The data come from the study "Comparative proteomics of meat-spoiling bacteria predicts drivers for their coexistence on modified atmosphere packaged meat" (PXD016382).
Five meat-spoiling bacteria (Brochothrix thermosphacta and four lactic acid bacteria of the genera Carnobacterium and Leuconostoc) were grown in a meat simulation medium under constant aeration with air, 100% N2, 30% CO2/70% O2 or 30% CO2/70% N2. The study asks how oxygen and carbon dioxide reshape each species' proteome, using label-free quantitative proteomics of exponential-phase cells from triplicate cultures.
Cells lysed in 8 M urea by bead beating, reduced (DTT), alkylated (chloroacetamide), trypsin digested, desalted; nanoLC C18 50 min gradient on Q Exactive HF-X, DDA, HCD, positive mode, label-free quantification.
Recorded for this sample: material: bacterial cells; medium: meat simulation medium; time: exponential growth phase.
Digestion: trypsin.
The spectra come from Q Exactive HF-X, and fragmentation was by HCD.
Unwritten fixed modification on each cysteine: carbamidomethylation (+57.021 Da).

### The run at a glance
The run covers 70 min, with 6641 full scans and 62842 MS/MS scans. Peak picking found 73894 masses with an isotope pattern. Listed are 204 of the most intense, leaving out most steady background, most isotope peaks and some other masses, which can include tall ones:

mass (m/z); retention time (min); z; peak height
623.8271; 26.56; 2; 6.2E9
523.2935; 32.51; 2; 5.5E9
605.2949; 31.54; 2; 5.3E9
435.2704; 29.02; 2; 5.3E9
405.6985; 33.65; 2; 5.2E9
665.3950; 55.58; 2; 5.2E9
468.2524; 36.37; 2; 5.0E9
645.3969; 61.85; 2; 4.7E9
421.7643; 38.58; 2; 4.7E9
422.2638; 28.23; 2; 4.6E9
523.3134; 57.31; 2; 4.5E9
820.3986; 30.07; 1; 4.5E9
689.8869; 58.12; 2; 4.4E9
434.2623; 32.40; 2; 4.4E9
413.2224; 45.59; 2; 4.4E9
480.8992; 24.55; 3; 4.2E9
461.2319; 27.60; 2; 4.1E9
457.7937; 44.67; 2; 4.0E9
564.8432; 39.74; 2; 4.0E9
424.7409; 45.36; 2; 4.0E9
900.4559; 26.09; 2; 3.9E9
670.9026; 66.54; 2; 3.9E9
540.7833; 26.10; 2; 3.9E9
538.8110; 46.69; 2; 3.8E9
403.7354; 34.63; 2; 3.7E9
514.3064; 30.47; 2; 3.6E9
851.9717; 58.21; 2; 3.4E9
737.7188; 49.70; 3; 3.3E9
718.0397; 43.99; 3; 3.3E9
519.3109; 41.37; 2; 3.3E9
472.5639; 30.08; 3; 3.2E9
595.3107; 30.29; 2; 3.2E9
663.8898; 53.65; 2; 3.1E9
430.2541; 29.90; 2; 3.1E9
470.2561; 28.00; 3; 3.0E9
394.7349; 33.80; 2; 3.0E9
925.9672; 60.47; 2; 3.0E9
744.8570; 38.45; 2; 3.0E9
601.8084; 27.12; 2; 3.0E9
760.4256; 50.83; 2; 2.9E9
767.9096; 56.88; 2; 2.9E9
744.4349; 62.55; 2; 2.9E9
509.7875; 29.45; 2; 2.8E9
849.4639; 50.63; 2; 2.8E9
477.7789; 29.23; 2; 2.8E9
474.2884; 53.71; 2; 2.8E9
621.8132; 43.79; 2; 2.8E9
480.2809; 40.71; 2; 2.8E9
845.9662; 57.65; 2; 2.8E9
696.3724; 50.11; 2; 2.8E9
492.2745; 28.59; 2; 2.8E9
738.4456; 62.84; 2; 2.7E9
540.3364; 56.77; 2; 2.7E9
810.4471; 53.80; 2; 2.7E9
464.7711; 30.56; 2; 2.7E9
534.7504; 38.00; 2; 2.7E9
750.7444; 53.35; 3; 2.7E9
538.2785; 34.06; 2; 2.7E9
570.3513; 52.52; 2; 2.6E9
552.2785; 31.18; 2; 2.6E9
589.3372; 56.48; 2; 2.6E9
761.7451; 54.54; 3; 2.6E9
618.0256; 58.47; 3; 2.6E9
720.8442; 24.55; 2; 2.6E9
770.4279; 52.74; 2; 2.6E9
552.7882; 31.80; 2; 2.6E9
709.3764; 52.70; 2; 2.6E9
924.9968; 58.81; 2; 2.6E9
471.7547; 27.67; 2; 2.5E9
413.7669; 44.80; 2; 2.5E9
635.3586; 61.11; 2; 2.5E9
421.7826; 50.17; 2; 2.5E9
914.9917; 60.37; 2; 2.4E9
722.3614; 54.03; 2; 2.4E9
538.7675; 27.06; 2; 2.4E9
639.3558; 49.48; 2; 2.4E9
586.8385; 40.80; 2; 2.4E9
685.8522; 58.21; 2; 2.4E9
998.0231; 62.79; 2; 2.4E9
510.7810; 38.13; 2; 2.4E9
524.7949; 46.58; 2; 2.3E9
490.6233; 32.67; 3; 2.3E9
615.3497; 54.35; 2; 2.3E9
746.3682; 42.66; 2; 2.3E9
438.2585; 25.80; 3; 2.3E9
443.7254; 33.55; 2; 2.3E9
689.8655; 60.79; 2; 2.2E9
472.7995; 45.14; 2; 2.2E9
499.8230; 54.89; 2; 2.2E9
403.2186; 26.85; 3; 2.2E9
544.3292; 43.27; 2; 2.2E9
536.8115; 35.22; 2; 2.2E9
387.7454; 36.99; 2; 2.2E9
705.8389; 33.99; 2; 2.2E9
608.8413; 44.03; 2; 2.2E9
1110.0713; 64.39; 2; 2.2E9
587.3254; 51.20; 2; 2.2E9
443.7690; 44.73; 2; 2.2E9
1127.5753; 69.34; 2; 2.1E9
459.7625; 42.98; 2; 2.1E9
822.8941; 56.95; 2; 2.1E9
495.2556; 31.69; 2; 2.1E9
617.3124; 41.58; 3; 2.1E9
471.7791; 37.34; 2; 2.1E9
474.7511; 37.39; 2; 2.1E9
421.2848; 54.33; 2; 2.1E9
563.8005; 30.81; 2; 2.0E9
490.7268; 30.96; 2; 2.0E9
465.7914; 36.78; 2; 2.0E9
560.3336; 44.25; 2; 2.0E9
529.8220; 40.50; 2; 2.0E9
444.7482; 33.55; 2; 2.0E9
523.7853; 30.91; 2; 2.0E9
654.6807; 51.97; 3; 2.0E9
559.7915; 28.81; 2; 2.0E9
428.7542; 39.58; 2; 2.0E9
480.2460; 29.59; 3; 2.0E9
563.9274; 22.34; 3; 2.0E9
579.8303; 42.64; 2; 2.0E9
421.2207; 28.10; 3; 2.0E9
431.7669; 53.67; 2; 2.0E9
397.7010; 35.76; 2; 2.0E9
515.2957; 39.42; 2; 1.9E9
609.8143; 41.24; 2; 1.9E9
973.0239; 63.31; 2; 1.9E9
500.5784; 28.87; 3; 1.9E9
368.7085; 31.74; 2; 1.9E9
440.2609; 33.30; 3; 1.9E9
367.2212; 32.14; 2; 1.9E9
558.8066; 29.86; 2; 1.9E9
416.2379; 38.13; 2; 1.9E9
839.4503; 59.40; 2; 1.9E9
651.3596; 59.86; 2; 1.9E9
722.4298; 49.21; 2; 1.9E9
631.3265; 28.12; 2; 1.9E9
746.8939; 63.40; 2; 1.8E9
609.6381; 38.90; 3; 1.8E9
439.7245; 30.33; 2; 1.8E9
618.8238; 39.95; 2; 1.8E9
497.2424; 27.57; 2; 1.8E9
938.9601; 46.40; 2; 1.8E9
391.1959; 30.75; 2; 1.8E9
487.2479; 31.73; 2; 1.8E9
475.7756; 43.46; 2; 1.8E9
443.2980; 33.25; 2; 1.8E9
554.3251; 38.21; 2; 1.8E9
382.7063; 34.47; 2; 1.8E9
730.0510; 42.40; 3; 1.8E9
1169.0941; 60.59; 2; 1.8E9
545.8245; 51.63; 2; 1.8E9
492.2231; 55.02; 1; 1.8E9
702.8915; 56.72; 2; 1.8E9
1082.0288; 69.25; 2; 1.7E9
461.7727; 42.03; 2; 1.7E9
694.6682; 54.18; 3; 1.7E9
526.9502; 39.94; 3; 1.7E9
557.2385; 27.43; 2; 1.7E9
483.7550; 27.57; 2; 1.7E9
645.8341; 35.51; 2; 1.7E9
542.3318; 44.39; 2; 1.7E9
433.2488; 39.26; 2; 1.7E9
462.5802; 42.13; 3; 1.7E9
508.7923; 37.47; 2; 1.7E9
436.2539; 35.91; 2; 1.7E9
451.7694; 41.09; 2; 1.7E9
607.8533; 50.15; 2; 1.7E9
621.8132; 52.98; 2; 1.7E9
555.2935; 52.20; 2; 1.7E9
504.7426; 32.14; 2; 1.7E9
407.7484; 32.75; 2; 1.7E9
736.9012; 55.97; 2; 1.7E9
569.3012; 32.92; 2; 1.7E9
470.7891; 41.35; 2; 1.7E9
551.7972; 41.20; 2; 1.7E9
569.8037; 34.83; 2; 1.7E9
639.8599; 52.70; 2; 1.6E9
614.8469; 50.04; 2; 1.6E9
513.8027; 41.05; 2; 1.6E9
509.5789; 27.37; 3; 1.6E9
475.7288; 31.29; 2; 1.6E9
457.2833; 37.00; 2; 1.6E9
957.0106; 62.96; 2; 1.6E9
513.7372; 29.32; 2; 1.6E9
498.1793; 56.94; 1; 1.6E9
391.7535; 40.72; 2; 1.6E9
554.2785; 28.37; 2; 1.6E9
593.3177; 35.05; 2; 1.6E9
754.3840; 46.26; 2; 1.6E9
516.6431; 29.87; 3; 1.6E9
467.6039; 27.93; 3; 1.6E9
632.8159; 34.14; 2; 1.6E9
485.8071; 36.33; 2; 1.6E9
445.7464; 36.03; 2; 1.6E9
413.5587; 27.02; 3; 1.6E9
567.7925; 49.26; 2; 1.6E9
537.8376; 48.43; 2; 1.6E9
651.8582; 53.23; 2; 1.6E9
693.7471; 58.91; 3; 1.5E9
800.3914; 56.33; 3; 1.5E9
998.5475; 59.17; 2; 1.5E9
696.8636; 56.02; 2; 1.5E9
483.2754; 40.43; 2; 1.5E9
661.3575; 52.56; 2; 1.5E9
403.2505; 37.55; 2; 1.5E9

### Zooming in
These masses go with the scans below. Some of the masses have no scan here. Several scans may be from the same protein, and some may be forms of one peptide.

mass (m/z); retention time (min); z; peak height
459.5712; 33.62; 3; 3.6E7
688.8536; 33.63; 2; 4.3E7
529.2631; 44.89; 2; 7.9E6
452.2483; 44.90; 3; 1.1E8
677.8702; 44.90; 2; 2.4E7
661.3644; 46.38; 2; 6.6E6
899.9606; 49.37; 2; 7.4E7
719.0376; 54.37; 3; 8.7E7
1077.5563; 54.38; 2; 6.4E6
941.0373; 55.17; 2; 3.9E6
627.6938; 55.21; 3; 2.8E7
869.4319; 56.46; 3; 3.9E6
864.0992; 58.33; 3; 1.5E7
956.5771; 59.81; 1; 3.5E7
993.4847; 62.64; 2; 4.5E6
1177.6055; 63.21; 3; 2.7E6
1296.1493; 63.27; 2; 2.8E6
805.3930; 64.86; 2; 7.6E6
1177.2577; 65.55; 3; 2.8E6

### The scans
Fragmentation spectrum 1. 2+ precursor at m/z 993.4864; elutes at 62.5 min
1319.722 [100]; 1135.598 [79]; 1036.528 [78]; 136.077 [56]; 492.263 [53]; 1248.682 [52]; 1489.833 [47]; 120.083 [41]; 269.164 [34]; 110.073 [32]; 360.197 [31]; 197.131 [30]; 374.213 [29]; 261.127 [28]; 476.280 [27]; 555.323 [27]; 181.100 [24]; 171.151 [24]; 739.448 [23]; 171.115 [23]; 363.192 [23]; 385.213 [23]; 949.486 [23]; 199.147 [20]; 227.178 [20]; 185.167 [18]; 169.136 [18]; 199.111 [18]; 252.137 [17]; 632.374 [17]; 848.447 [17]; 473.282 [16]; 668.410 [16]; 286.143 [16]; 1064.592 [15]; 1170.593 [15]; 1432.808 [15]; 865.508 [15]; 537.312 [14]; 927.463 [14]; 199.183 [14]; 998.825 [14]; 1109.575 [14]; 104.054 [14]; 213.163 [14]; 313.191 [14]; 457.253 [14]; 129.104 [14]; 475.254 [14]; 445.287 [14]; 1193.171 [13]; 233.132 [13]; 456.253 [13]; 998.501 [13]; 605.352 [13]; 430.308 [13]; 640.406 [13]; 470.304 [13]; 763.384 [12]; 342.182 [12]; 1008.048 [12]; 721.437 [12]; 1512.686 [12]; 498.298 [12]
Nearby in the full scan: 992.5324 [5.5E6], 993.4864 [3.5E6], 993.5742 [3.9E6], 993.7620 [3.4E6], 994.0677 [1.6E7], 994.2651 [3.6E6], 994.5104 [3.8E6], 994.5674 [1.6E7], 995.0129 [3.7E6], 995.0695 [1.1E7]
Leading candidate: VPYLTSVEM[+15.9949]ADFFAEHI as its M+1 isotope
Assignment confidence: weak
Source protein: Prolyl oligopeptidase family serine peptidase (RAK27_17360, A0AAW9K6V8), if the peptide is right
Peak assignments:
104.05: imm. M
110.07: imm. H
120.08: imm. F
136.08: imm. Y
169.14: a2
197.13: b2
269.16: y2
342.18: b3-H2O
360.20: b3
374.21: internal PYL
445.29: a4
473.28: b4
763.38: y6
1512.69: y13

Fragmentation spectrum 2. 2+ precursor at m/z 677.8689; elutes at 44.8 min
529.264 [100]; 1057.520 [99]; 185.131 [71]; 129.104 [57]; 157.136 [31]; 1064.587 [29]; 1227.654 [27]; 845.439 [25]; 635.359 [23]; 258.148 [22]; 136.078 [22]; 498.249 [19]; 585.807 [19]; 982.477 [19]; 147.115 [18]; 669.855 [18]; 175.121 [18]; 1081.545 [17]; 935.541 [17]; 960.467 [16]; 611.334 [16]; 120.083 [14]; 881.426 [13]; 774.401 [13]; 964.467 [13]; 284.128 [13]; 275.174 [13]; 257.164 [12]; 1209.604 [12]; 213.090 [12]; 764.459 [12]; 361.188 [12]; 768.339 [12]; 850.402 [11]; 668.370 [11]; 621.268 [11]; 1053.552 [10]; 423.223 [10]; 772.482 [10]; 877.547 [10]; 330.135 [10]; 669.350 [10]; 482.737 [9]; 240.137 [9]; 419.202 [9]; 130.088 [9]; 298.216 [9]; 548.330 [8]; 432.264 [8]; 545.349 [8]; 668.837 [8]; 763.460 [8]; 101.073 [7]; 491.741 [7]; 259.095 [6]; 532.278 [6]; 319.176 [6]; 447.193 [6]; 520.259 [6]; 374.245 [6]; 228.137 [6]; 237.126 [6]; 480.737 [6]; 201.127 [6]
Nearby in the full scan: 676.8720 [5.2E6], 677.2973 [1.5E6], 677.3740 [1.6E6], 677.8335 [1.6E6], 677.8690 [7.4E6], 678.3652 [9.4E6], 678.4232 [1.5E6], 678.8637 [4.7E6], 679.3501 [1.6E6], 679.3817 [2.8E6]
Leading candidate: ALLPDAYLHGER
Assignment confidence: very strong
Source protein: Prolyl oligopeptidase family serine peptidase (RAK27_17360, A0AAW9K6V8)
Peak assignments:
136.08: imm. Y
157.14: a2
175.12: y1
185.13: b2
213.09: internal PD
284.13: internal PDA
298.22: b3
361.19: y3
423.22: y7²⁺
447.19: internal PDAY
480.74: y8²⁺
498.25: y4
520.26: y9-H2O²⁺
529.26: y9²⁺
585.81: y10²⁺
611.33: y5
669.35: precursor-NH3²⁺
774.40: y6
845.44: y7
960.47: y8
1057.52: y9
Likely also present: RFDSDFLTVQK (2+, m/z 678.36): y1 147.12, y2 275.17, y3 374.25, b5 621.27, b6 768.34, b7 881.43, b8 982.48, b9 1081.55, b10 1209.60

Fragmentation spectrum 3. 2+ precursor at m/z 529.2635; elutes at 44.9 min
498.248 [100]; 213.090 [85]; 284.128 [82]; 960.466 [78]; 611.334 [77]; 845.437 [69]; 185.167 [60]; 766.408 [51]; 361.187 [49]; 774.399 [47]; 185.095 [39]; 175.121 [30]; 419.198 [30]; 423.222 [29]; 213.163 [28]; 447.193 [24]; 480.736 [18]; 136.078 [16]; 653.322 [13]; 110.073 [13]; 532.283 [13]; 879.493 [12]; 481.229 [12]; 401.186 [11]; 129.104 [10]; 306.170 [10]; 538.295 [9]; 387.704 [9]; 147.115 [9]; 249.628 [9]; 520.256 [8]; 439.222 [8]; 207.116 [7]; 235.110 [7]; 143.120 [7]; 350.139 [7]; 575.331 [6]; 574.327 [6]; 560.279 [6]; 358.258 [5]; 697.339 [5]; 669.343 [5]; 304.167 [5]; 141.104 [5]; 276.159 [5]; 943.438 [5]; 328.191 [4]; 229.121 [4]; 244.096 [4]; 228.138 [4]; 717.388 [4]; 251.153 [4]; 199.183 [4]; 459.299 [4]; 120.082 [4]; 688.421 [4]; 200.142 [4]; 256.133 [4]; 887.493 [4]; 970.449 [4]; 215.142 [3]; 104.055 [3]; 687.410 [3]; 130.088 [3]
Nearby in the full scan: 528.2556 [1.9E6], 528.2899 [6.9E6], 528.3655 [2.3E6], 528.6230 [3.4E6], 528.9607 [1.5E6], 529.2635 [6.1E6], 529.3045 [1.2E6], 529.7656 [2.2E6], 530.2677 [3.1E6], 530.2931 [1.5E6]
Relative to scan 2, this peptide measures about 297.21 Da lighter. The two peak together, so the shorter may have broken off the longer in the ion source. Shared peaks include scan 2's y3, y4, y5, y6, y7, y7²⁺, y8 and y8²⁺.
Leading candidate: PDAYLHGER
Assignment confidence: very strong
Source protein: Prolyl oligopeptidase family serine peptidase (RAK27_17360, A0AAW9K6V8)
Peak assignments:
110.07: imm. H
136.08: imm. Y
175.12: y1
185.10: a2
207.12: internal AY-CO
213.09: b2
235.11: internal AY
249.63: y4²⁺
251.15: internal LH
256.13: a3
284.13: b3
304.17: y2
306.17: y5²⁺
350.14: internal DAY
361.19: y3
387.70: y6²⁺
419.20: a4
423.22: y7²⁺
447.19: b4
480.74: y8²⁺
498.25: y4
520.26: precursor-H2O²⁺
532.28: a5
560.28: b5
611.33: y5
669.34: a6
697.34: b6
774.40: y6
845.44: y7
943.44: y8-NH3
960.47: y8

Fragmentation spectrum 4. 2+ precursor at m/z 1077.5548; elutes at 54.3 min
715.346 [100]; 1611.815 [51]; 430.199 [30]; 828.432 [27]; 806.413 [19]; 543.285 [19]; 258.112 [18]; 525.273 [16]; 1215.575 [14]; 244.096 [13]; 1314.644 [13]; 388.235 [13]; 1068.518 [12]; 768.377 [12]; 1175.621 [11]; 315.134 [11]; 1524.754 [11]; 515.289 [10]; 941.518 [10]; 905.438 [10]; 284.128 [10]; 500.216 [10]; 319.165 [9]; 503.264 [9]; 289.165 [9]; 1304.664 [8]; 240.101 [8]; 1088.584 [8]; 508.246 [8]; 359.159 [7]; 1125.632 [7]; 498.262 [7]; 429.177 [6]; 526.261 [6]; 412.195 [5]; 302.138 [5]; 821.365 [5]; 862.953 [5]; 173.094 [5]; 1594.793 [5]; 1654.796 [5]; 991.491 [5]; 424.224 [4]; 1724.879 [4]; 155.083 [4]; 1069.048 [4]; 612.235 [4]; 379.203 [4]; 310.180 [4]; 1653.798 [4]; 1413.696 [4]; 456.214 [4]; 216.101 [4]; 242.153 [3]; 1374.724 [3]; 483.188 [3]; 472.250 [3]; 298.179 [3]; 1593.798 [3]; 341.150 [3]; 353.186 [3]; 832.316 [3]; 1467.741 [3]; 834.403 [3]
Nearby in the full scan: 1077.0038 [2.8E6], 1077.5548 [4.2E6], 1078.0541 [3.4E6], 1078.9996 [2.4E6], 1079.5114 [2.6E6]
Leading candidate: ATEQLPTVVFYHGWTNYK
Assignment confidence: very strong
Source protein: Prolyl oligopeptidase family serine peptidase (RAK27_17360, A0AAW9K6V8)
Peak assignments:
155.08: b2-H2O
173.09: b2
216.10: internal TN
240.10: internal EQ-H2O
242.15: internal QL
258.11: internal EQ
284.13: b3-H2O
298.18: internal PTV
302.14: b3
310.18: y2
341.15: internal TEQ-H2O
359.16: internal TEQ
424.22: y3
430.20: b4
508.25: y4-NH3
515.29: a5
525.27: y4
526.26: b5-NH3
543.29: b5
768.38: y6
806.41: y13²⁺
862.95: y14²⁺
905.44: y7
1215.58: y9
1314.64: y10
1593.80: y13-H2O
1594.79: y13-NH3
1611.82: y13

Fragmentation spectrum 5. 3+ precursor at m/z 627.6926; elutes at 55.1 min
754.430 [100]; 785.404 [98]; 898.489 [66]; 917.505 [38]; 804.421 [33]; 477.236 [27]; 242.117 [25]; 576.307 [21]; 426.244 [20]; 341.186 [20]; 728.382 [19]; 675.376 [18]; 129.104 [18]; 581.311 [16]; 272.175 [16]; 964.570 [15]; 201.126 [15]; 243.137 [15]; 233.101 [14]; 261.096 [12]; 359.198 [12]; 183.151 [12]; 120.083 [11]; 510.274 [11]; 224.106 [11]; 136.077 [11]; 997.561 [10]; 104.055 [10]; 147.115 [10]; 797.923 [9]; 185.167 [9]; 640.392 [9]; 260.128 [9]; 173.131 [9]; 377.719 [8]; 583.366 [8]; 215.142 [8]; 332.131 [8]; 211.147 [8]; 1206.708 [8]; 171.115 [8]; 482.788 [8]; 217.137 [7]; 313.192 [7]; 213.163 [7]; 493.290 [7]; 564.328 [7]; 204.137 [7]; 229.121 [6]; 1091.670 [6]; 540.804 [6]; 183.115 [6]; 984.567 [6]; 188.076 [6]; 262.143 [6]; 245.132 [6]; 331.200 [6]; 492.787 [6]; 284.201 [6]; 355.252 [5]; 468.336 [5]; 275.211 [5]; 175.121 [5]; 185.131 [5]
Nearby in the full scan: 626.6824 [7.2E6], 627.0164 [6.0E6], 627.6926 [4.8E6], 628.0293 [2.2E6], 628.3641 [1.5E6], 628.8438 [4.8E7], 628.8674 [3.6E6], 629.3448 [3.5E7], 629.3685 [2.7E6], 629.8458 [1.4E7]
Leading candidate: RVVIDGNPLLEVVSQDK
Assignment confidence: very strong
Source protein: Prolyl oligopeptidase family serine peptidase (RAK27_17360, A0AAW9K6V8)
Peak assignments:
120.08: b2-NH3²⁺
129.10: y1-H2O
147.12: y1
262.14: y2
355.25: b3
377.72: b7²⁺
426.24: b8²⁺
468.34: b4
477.24: y4
482.79: b9²⁺
564.33: y10²⁺
576.31: y5
583.37: b5
640.39: b6
675.38: y6
754.43: b7
804.42: y7
917.51: y8
964.57: b9
1206.71: b11

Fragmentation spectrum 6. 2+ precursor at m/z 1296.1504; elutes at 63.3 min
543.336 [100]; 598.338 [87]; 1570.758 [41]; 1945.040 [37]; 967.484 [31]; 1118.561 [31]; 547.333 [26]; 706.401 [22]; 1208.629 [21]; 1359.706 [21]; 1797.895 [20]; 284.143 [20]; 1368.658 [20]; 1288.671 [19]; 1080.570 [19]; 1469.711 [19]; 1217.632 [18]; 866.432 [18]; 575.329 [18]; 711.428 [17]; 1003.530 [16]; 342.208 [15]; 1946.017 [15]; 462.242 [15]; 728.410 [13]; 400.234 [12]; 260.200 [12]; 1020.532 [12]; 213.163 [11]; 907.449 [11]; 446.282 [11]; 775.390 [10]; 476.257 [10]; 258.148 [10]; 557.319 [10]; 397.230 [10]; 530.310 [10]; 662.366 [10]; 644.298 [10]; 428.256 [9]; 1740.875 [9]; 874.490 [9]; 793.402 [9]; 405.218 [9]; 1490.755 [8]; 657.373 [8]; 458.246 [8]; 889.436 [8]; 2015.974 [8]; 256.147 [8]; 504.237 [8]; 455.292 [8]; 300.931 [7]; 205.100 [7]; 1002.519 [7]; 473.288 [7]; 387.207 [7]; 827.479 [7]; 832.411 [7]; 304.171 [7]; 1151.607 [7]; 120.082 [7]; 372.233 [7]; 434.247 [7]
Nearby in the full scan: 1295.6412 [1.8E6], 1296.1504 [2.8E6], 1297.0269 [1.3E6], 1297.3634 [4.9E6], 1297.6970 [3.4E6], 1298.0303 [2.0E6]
Leading candidate: FGVTGLSMGGITTCGALTCYPWIK as its M+1 isotope
Assignment confidence: very strong
Source protein: Prolyl oligopeptidase family serine peptidase (RAK27_17360, A0AAW9K6V8)
Peak assignments:
120.08: imm. F
205.10: b2
256.15: internal PW-CO
258.15: internal GVT
260.20: y2
284.14: internal PW
304.17: b3
387.21: b4-H2O
397.23: internal PWI
405.22: b4
434.25: a5
446.28: y3
462.24: b5
543.34: y4
547.33: a6
557.32: b6-H2O
575.33: b6
662.37: b7
706.40: y5
775.39: b8-H2O
793.40: b8
832.41: b9-H2O
866.43: y6
889.44: b10-H2O
907.45: b10
967.48: y7
1002.52: b11-H2O
1003.53: b11-H2O isotope
1020.53: b11
1080.57: y8
1151.61: y9
1208.63: y10
1368.66: y11
1469.71: y12
1570.76: y13
1740.88: y15
1797.90: y16
2015.97: y18

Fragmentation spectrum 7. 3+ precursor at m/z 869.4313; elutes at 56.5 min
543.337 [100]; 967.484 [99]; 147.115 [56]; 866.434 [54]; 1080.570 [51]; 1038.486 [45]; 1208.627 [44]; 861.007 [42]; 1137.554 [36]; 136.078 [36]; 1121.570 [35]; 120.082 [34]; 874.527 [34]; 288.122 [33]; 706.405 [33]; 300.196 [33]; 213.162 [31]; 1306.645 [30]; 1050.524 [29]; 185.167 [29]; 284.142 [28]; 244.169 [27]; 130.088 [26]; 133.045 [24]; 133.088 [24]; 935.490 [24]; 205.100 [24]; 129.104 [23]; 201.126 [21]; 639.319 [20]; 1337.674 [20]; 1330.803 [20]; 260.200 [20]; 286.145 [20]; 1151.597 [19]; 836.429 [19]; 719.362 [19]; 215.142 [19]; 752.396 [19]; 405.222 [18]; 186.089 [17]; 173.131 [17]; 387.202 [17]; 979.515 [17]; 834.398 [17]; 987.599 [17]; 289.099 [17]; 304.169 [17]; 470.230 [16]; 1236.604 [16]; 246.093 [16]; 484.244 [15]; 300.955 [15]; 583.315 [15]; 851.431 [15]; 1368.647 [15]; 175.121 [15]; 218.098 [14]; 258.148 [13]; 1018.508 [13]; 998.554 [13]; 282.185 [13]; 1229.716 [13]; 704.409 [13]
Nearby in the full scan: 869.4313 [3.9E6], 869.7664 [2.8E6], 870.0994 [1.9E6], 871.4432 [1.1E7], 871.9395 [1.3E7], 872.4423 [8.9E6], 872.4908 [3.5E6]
Leading candidate: FGVTGLSM[+15.9949]GGITTCGALTCYPWIK
Assignment confidence: very strong
Source protein: Prolyl oligopeptidase family serine peptidase (RAK27_17360, A0AAW9K6V8)
Peak assignments:
120.08: imm. F
129.10: y1-H2O
130.09: y1-NH3
133.05: imm. C(cam)
136.08: imm. Y
147.12: y1
173.13: internal VT-CO
201.13: internal VT
205.10: b2
215.14: internal IT
258.15: internal GVT
260.20: y2
284.14: internal PW
289.10: internal CGA
304.17: b3
405.22: b4
484.24: y7²⁺
543.34: y4
706.41: y5
866.43: y6
967.48: y7
1018.51: b11-H2O
1080.57: y8
1151.60: y9
1208.63: y10

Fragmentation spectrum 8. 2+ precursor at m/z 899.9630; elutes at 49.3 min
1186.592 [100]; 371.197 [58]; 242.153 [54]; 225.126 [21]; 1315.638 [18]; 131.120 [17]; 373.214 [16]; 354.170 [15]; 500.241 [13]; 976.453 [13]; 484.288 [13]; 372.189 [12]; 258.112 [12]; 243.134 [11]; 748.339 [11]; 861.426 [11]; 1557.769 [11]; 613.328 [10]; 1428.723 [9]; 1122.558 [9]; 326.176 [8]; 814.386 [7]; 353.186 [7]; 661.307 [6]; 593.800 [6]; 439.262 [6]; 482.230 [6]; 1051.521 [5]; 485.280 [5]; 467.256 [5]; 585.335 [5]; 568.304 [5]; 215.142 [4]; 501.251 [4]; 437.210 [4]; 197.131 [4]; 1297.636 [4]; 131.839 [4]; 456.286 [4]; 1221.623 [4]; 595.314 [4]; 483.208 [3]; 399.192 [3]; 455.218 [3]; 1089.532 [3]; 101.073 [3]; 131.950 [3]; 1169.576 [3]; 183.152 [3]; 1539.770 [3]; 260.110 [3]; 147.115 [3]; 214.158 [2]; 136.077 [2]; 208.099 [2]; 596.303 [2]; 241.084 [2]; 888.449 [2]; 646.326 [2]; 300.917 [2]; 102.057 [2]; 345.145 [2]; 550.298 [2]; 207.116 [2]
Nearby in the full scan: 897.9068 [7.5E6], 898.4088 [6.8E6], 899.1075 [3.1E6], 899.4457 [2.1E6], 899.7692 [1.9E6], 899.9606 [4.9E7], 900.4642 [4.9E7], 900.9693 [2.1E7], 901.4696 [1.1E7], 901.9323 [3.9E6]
Leading candidate: LQELEPIDLSCQPEK
Assignment confidence: very strong
Source protein: Prolyl oligopeptidase family serine peptidase (RAK27_17360, A0AAW9K6V8)
Peak assignments:
101.07: imm. Q
102.06: imm. E
147.12: y1
214.16: a2
225.13: b2-NH3
242.15: b2
258.11: internal QE
326.18: internal PID
353.19: b3-H2O
354.17: b3-NH3
371.20: b3
373.21: y3
439.26: internal PIDL
455.22: internal EPID
456.29: a4
467.26: b4-NH3
484.29: b4
500.24: internal QELE
585.34: a5
593.80: y10²⁺
595.31: b5-H2O
596.30: b5-NH3
613.33: b5
661.31: y5
748.34: y6
861.43: y7
976.45: y8
1089.53: y9
1169.58: y10-NH3
1186.59: y10
1297.64: y11-H2O
1315.64: y11
1428.72: y12
1539.77: y13-H2O
1557.77: y13

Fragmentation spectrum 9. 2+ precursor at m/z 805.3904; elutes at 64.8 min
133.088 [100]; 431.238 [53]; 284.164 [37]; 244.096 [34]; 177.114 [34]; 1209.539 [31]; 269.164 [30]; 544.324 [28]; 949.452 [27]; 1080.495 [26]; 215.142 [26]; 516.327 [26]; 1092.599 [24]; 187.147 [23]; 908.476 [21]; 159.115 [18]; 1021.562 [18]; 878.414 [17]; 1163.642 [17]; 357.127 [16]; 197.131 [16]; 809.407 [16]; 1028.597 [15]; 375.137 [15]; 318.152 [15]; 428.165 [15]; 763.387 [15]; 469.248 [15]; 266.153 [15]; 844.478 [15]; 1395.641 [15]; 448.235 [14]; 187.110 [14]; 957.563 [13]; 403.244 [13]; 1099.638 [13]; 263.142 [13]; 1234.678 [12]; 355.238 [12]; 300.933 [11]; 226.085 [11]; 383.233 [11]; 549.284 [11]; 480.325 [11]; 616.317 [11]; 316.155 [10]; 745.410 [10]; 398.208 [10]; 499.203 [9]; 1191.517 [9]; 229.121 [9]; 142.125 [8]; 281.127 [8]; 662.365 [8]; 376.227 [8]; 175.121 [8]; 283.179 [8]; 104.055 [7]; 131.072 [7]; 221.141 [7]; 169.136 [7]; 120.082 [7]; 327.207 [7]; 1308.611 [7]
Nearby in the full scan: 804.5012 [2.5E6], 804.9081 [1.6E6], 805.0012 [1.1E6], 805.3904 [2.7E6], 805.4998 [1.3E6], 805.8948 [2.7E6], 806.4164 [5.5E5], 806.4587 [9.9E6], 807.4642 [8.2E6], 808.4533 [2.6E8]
Leading candidate: LTSVEMADFFAEHI
Assignment confidence: very strong
Source protein: Prolyl oligopeptidase family serine peptidase (RAK27_17360, A0AAW9K6V8)
Peak assignments:
104.06: imm. M
120.08: imm. F
187.15: a2
197.13: b2-H2O
215.14: b2
269.16: y2
284.16: b3-H2O
316.16: internal SVE
383.23: b4-H2O
398.21: y3
469.25: y4
616.32: y5
763.39: y6
878.41: y7
949.45: y8
1080.50: y9
1209.54: y10
1308.61: y11
1395.64: y12

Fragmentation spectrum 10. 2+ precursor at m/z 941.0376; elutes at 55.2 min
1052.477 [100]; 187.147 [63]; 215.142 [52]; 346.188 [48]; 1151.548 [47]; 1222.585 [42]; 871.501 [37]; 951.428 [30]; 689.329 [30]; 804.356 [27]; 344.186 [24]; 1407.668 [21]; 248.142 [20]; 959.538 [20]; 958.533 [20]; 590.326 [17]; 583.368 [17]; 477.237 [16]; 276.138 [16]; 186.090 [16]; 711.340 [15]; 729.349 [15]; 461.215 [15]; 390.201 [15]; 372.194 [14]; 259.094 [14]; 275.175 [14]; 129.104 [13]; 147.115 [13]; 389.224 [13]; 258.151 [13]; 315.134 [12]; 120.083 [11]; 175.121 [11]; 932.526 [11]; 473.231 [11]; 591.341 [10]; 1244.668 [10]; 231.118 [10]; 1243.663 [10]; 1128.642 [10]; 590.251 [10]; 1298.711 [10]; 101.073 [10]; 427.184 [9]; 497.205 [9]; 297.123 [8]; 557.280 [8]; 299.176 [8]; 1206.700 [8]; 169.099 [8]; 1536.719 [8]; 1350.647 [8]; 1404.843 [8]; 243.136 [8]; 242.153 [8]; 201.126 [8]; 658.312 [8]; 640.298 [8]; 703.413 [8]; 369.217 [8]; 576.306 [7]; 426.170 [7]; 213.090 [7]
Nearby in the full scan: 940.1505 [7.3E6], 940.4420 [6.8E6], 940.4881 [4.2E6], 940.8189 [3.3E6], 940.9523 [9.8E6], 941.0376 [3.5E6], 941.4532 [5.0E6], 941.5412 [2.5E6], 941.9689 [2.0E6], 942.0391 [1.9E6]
Same neutral mass as scan 5, in a different charge state and at about the same time. The peaks in common include that scan's b5, b11, y1, y4 and y5.
Leading candidate: RVVIDGNPLLEVVSQDK
Assignment confidence: strong
Source protein: Prolyl oligopeptidase family serine peptidase (RAK27_17360, A0AAW9K6V8)
Peak assignments:
101.07: imm. Q
129.10: y1-H2O
147.12: y1
372.19: y3-H2O
390.20: y3
477.24: y4
576.31: y5
583.37: b5
932.53: precursor-NH3²⁺
1206.70: b11
1298.71: y12
1404.84: b13
Likely also present: TLEEGQAVTFDVEDGNR (2+, m/z 940.45): y1 175.12, b2 215.14, b3 344.19, y3 346.19, y4 461.22, b4 473.23, b6 658.31, y6 689.33, b7 729.35, y7 804.36, y8 951.43, y9 1052.48, y10 1151.55, y11 1222.59, y12 1350.65, y13 1407.67, y14 1536.72

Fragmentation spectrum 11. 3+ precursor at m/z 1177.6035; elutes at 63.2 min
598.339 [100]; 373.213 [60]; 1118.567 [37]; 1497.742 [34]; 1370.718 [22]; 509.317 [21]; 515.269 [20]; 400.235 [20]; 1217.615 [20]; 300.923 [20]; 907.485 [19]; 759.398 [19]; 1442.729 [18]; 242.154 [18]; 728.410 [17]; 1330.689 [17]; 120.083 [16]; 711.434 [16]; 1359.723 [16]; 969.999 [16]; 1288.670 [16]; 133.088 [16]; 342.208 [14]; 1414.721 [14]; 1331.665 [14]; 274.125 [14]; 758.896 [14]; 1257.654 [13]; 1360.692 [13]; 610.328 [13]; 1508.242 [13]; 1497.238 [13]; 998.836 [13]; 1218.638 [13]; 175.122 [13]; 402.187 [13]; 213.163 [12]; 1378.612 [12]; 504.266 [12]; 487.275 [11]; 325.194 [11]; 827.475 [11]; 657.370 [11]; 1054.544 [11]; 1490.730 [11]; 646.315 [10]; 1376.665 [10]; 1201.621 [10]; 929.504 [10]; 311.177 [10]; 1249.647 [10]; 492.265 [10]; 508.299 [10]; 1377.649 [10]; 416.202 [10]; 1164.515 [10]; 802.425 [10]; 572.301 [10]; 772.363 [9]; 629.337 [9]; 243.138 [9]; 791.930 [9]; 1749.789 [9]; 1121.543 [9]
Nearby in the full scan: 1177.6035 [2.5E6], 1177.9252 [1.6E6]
Leading candidate: AAVCLMGSPEPIQFSHW[+15.9949]LLSSSWAEGLSVPEK as its M+1 isotope
Assignment confidence: moderate
Alternative assignments: AAVCLMGSPEPIQFSHWLLSSSW[+15.9949]AEGLSVPEK as its M+1 isotope, very weak
Too few site-determining ions to place the modification firmly.
Source protein: Prolyl oligopeptidase family serine peptidase (RAK27_17360, A0AAW9K6V8), if the peptide is right
Peak assignments, taking the likeliest candidate:
120.08: imm. F
242.15: b3
373.21: y3
402.19: b4
487.28: a5
515.27: b5
646.32: b6
772.36: b8-H2O
929.50: y9
1257.65: y22²⁺
1370.72: y24²⁺
1442.73: y26²⁺
1508.24: y27²⁺

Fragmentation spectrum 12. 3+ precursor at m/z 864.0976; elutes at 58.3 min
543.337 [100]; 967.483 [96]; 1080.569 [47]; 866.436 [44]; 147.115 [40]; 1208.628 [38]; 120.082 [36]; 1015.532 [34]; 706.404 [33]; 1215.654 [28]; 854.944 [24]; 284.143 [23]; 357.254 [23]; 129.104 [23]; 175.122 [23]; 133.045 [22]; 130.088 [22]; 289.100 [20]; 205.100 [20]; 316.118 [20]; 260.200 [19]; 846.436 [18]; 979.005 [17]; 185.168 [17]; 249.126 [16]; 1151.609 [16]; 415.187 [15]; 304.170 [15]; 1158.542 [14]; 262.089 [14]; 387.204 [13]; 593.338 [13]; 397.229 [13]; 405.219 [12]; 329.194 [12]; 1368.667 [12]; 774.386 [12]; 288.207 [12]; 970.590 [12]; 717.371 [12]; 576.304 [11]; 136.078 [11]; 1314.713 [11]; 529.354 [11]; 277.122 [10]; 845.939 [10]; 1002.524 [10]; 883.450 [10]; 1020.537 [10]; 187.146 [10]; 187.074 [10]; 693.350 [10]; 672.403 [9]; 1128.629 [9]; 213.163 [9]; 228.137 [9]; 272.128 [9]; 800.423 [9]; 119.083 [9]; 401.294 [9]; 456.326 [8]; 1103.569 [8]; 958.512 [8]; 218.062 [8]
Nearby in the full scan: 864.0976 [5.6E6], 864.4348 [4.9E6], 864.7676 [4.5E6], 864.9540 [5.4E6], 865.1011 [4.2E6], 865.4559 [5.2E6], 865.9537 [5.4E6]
Compared with scan 7, the neutral mass is about 16.00 Da lighter. Recurring here: scan 7's y2, y4, y5, y6, y7, y8, y9 and y10.
Leading candidate: FGVTGLSMGGITTCGALTCYPWIK
Assignment confidence: very strong
Source protein: Prolyl oligopeptidase family serine peptidase (RAK27_17360, A0AAW9K6V8)
Peak assignments:
120.08: imm. F
129.10: y1-H2O
130.09: y1-NH3
133.05: imm. C(cam)
136.08: imm. Y
147.12: y1
205.10: b2
218.06: internal CG
228.14: internal GGI
260.20: y2
262.09: internal TC
284.14: internal PW
289.10: internal CGA
304.17: b3
387.20: b4-H2O
397.23: internal PWI
405.22: b4
543.34: y4
576.30: y9²⁺
706.40: y5
866.44: y6
967.48: y7
1002.52: b11-H2O
1020.54: b11
1080.57: y8
1103.57: b12-H2O
1151.61: y9
1208.63: y10
1368.67: y11
Likely also present: ADEVVSLGAIWQDTPK (2+, m/z 864.95): b2 187.07, b3 316.12, b4 415.19, y6 774.39, y8 958.51, y9 1015.53, y11 1215.65

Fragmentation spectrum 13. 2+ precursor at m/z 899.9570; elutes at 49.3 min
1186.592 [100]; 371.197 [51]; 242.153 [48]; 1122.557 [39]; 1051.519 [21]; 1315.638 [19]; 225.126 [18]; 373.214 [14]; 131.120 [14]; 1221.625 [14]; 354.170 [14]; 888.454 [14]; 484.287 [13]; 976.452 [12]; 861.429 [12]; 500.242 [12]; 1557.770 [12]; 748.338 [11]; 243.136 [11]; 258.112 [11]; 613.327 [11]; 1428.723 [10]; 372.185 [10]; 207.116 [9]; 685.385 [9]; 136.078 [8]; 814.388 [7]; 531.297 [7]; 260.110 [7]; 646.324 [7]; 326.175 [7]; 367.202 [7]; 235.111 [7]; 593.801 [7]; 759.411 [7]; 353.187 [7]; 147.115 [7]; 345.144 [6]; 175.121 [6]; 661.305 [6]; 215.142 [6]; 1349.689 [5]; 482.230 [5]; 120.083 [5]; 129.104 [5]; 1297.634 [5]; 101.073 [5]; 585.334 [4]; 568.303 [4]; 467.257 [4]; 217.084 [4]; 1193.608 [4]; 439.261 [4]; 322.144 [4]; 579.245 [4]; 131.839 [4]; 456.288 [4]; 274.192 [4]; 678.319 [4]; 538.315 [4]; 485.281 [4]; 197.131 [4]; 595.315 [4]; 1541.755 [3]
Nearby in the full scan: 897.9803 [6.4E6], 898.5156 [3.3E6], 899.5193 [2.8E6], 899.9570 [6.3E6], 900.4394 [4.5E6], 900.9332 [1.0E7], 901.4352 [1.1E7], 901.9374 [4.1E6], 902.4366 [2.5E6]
Same precursor as scan 8 and at about the same time. Recurring here: scan 8's y6, y7, y8, y10, y10²⁺, y11, y12 and y13.
Leading candidate: LQELEPIDLSCQPEK
Assignment confidence: very strong
Source protein: Prolyl oligopeptidase family serine peptidase (RAK27_17360, A0AAW9K6V8)
Peak assignments:
101.07: imm. Q
129.10: y1-H2O
147.12: y1
215.14: internal EL-CO
225.13: b2-NH3
242.15: b2
243.14: internal EL
258.11: internal QE
326.18: internal PID
353.19: b3-H2O
354.17: b3-NH3
371.20: b3
373.21: y3
439.26: internal PIDL
456.29: a4
467.26: b4-NH3
484.29: b4
500.24: internal QELE
585.33: a5
593.80: y10²⁺
595.32: b5-H2O
613.33: b5
661.31: y5
748.34: y6
861.43: y7
976.45: y8
1186.59: y10
1297.63: y11-H2O
1315.64: y11
1428.72: y12
1557.77: y13

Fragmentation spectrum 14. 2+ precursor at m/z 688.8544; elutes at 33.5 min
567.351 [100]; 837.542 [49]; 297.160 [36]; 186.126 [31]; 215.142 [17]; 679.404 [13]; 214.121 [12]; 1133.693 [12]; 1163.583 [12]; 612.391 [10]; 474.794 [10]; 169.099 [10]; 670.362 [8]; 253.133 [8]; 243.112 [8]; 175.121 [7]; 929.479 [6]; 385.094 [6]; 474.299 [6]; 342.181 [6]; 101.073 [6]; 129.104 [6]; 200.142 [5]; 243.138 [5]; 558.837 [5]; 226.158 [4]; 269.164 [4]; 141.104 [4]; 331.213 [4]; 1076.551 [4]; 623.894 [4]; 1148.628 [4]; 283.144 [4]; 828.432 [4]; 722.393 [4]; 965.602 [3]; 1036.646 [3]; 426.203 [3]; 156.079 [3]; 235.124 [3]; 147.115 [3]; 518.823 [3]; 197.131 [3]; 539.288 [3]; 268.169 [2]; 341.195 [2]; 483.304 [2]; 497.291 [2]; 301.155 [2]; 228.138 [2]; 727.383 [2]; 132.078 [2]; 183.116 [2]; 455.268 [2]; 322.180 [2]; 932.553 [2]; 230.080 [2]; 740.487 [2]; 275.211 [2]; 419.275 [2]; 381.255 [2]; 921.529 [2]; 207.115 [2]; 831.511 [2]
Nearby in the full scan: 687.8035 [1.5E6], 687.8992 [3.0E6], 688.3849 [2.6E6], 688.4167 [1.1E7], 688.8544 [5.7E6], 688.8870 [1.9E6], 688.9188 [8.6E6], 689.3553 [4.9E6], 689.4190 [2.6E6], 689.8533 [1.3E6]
Leading candidate: NVSFTTTEGVGHK
Assignment confidence: very strong
Source protein: Prolyl oligopeptidase family serine peptidase (RAK27_17360, A0AAW9K6V8)
Peak assignments:
129.10: y1-H2O
147.12: y1
186.13: a2
214.12: b2
283.14: b3-H2O
301.16: b3
341.20: y3
497.29: y5
727.38: y7
828.43: y8
929.48: y9
1076.55: y10
1163.58: y11
Likely also present: EIPAQPKPVIQR (2+, m/z 688.42): y1 175.12, b2 243.14, b5 539.29, y5 612.39, y6 740.49, y7 837.54, y8 965.60, y9 1036.65, y10 1133.69

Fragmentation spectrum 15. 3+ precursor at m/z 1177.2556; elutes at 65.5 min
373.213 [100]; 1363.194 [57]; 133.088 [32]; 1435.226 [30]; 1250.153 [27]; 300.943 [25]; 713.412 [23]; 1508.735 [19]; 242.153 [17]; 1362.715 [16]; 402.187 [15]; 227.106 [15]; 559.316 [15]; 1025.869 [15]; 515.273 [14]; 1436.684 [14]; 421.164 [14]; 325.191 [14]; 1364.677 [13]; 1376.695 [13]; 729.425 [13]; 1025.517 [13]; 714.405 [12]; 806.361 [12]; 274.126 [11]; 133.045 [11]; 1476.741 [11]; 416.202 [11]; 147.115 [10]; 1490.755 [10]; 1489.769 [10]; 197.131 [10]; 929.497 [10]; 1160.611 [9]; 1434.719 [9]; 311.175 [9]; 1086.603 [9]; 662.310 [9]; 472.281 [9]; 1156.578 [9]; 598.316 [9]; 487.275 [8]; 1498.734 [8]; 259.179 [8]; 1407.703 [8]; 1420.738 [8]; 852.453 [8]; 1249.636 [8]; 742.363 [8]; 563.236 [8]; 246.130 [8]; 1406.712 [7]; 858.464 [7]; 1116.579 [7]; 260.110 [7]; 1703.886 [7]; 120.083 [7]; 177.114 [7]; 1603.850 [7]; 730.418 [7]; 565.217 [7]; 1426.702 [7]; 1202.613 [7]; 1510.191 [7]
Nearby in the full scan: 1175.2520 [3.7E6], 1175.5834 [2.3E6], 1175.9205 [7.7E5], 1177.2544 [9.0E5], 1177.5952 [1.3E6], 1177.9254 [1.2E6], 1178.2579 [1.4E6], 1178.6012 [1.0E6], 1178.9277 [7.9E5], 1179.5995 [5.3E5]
Leading candidate: AAVCLM[+15.9949]GSPEPIQFSHWLLSSSWAEGLSVPEK
Assignment confidence: very strong
Source protein: Prolyl oligopeptidase family serine peptidase (RAK27_17360, A0AAW9K6V8)
Peak assignments:
120.08: imm. F
133.05: imm. C(cam)
147.12: y1
242.15: b3
373.21: y3
402.19: b4
421.16: internal CLM[+15.9949]
472.28: y4
487.28: a5
515.27: b5
559.32: y5
662.31: b6
729.43: y7
742.36: b8-CH4SO
806.36: b8
858.46: y8
929.50: y9
1202.61: y11
1249.64: y22²⁺
1362.72: y24²⁺
1376.70: y13
1434.72: y26²⁺
1435.23: y26²⁺ isotope
1489.77: y14

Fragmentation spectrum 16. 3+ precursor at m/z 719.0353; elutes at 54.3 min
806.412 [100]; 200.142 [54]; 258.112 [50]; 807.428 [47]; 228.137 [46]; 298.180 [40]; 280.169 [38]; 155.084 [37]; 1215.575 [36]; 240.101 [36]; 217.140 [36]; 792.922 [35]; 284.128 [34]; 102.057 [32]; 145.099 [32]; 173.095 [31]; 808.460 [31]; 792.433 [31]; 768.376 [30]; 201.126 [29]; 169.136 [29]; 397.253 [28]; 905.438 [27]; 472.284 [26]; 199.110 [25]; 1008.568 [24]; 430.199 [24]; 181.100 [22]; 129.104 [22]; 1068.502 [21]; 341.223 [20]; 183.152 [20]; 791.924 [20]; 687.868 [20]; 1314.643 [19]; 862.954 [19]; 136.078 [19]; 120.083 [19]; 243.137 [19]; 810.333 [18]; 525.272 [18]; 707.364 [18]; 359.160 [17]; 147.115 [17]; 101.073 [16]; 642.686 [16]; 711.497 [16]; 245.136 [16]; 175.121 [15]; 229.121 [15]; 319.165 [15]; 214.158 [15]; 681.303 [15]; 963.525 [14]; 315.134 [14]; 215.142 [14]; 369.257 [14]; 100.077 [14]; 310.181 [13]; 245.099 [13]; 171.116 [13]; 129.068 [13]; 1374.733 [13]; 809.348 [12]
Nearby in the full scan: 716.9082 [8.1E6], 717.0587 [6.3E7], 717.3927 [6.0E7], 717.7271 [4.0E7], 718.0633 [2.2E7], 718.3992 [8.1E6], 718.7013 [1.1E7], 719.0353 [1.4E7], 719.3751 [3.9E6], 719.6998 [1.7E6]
Leading candidate: ATEQLPTVVFYHGWTNYK as its M+1 isotope
Assignment confidence: very strong
Source protein: Prolyl oligopeptidase family serine peptidase (RAK27_17360, A0AAW9K6V8)
Peak assignments:
101.07: imm. Q
102.06: imm. E
120.08: imm. F
129.10: y1-H2O
136.08: imm. Y
145.10: a2
147.12: y1
155.08: b2-H2O
173.10: b2
280.17: internal PTV-H2O
284.13: b3-H2O
298.18: internal PTV
310.18: y2
359.16: internal TEQ
430.20: b4
525.27: y4
707.36: y11²⁺
768.38: y6
806.41: y13²⁺
862.95: y14²⁺
905.44: y7
1068.50: y8
1215.58: y9
1314.64: y10

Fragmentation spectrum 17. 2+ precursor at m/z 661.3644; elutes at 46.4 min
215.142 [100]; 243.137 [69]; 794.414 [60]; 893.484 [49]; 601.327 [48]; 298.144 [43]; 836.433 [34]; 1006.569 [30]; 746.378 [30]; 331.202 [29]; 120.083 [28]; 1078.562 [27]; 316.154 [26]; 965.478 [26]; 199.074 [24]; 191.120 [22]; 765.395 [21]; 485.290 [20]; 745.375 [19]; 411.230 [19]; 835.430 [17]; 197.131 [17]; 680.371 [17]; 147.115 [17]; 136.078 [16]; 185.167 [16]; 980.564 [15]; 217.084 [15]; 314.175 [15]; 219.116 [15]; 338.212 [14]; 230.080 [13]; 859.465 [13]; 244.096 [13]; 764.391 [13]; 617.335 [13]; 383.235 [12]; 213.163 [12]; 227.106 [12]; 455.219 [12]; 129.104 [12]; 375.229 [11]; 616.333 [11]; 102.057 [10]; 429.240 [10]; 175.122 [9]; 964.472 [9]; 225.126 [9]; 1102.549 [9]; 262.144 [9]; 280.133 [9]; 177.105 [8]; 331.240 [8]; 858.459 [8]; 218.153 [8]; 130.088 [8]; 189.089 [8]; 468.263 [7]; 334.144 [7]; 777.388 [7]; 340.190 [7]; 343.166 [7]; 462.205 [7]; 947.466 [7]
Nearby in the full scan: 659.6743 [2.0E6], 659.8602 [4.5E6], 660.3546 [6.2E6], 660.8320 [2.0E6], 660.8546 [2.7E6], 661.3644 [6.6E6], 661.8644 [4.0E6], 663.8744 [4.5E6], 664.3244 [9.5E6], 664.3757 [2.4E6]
Leading candidate: ESVLVNGYELAK
Assignment confidence: very strong
Source protein: Prolyl oligopeptidase family serine peptidase (RAK27_17360, A0AAW9K6V8)
Peak assignments:
102.06: a1
129.10: y1-H2O
130.09: y1-NH3
136.08: imm. Y
147.12: y1
189.09: a2
199.07: b2-H2O
217.08: b2
218.15: y2
298.14: b3-H2O
314.18: internal ELA
316.15: b3
331.24: y3
411.23: b4-H2O
429.24: b4
680.37: y6
777.39: y7-NH3
794.41: y7
893.48: y8
1006.57: y9
Likely also present: EILEAYPEIDK (2+, m/z 660.35): b2 243.14, y2 262.14, y3 375.23, y5 601.33, y6 764.39, y7 835.43, y8 964.47

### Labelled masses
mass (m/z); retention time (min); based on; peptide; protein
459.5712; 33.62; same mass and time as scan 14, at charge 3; NVSFTTTEGVGHK; Prolyl oligopeptidase family serine peptidase (A0AAW9K6V8)
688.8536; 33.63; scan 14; NVSFTTTEGVGHK; Prolyl oligopeptidase family serine peptidase (A0AAW9K6V8)
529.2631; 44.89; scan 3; PDAYLHGER; Prolyl oligopeptidase family serine peptidase (A0AAW9K6V8)
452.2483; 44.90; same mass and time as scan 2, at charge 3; ALLPDAYLHGER; Prolyl oligopeptidase family serine peptidase (A0AAW9K6V8)
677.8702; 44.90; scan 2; ALLPDAYLHGER; Prolyl oligopeptidase family serine peptidase (A0AAW9K6V8)
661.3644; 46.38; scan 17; ESVLVNGYELAK; Prolyl oligopeptidase family serine peptidase (A0AAW9K6V8)
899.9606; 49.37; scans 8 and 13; LQELEPIDLSCQPEK; Prolyl oligopeptidase family serine peptidase (A0AAW9K6V8)
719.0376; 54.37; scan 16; ATEQLPTVVFYHGWTNYK as its M+1 isotope; Prolyl oligopeptidase family serine peptidase (A0AAW9K6V8)
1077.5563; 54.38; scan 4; ATEQLPTVVFYHGWTNYK; Prolyl oligopeptidase family serine peptidase (A0AAW9K6V8)
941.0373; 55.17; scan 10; RVVIDGNPLLEVVSQDK; Prolyl oligopeptidase family serine peptidase (A0AAW9K6V8)
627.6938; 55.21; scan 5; RVVIDGNPLLEVVSQDK; Prolyl oligopeptidase family serine peptidase (A0AAW9K6V8)
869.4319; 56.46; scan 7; FGVTGLSM[+15.9949]GGITTCGALTCYPWIK; Prolyl oligopeptidase family serine peptidase (A0AAW9K6V8)
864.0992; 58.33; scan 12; FGVTGLSMGGITTCGALTCYPWIK; Prolyl oligopeptidase family serine peptidase (A0AAW9K6V8)
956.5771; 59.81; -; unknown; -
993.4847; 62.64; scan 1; VPYLTSVEM[+15.9949]ADFFAEHI as its M+1 isotope (uncertain); Prolyl oligopeptidase family serine peptidase (A0AAW9K6V8), if the peptide is right
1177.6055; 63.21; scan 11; AAVCLMGSPEPIQFSHW[+15.9949]LLSSSWAEGLSVPEK as its M+1 isotope (uncertain); Prolyl oligopeptidase family serine peptidase (A0AAW9K6V8), if the peptide is right
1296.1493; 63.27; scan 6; FGVTGLSMGGITTCGALTCYPWIK as its M+1 isotope; Prolyl oligopeptidase family serine peptidase (A0AAW9K6V8)
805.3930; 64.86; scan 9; LTSVEMADFFAEHI; Prolyl oligopeptidase family serine peptidase (A0AAW9K6V8)
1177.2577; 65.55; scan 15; AAVCLM[+15.9949]GSPEPIQFSHWLLSSSWAEGLSVPEK; Prolyl oligopeptidase family serine peptidase (A0AAW9K6V8)

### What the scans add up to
- Scans 2, 3, 4, 5, 6, 7, 8, 9, 10, 12, 13, 14, 15, 16 and 17: 10 peptides of Prolyl oligopeptidase family serine peptidase (RAK27_17360, A0AAW9K6V8). These scans cover residues 6-52, 57-68, 110-165, 170-184, 221-233 and 237-250 of its 250 residues. Scans 1 and 11 may belong here too.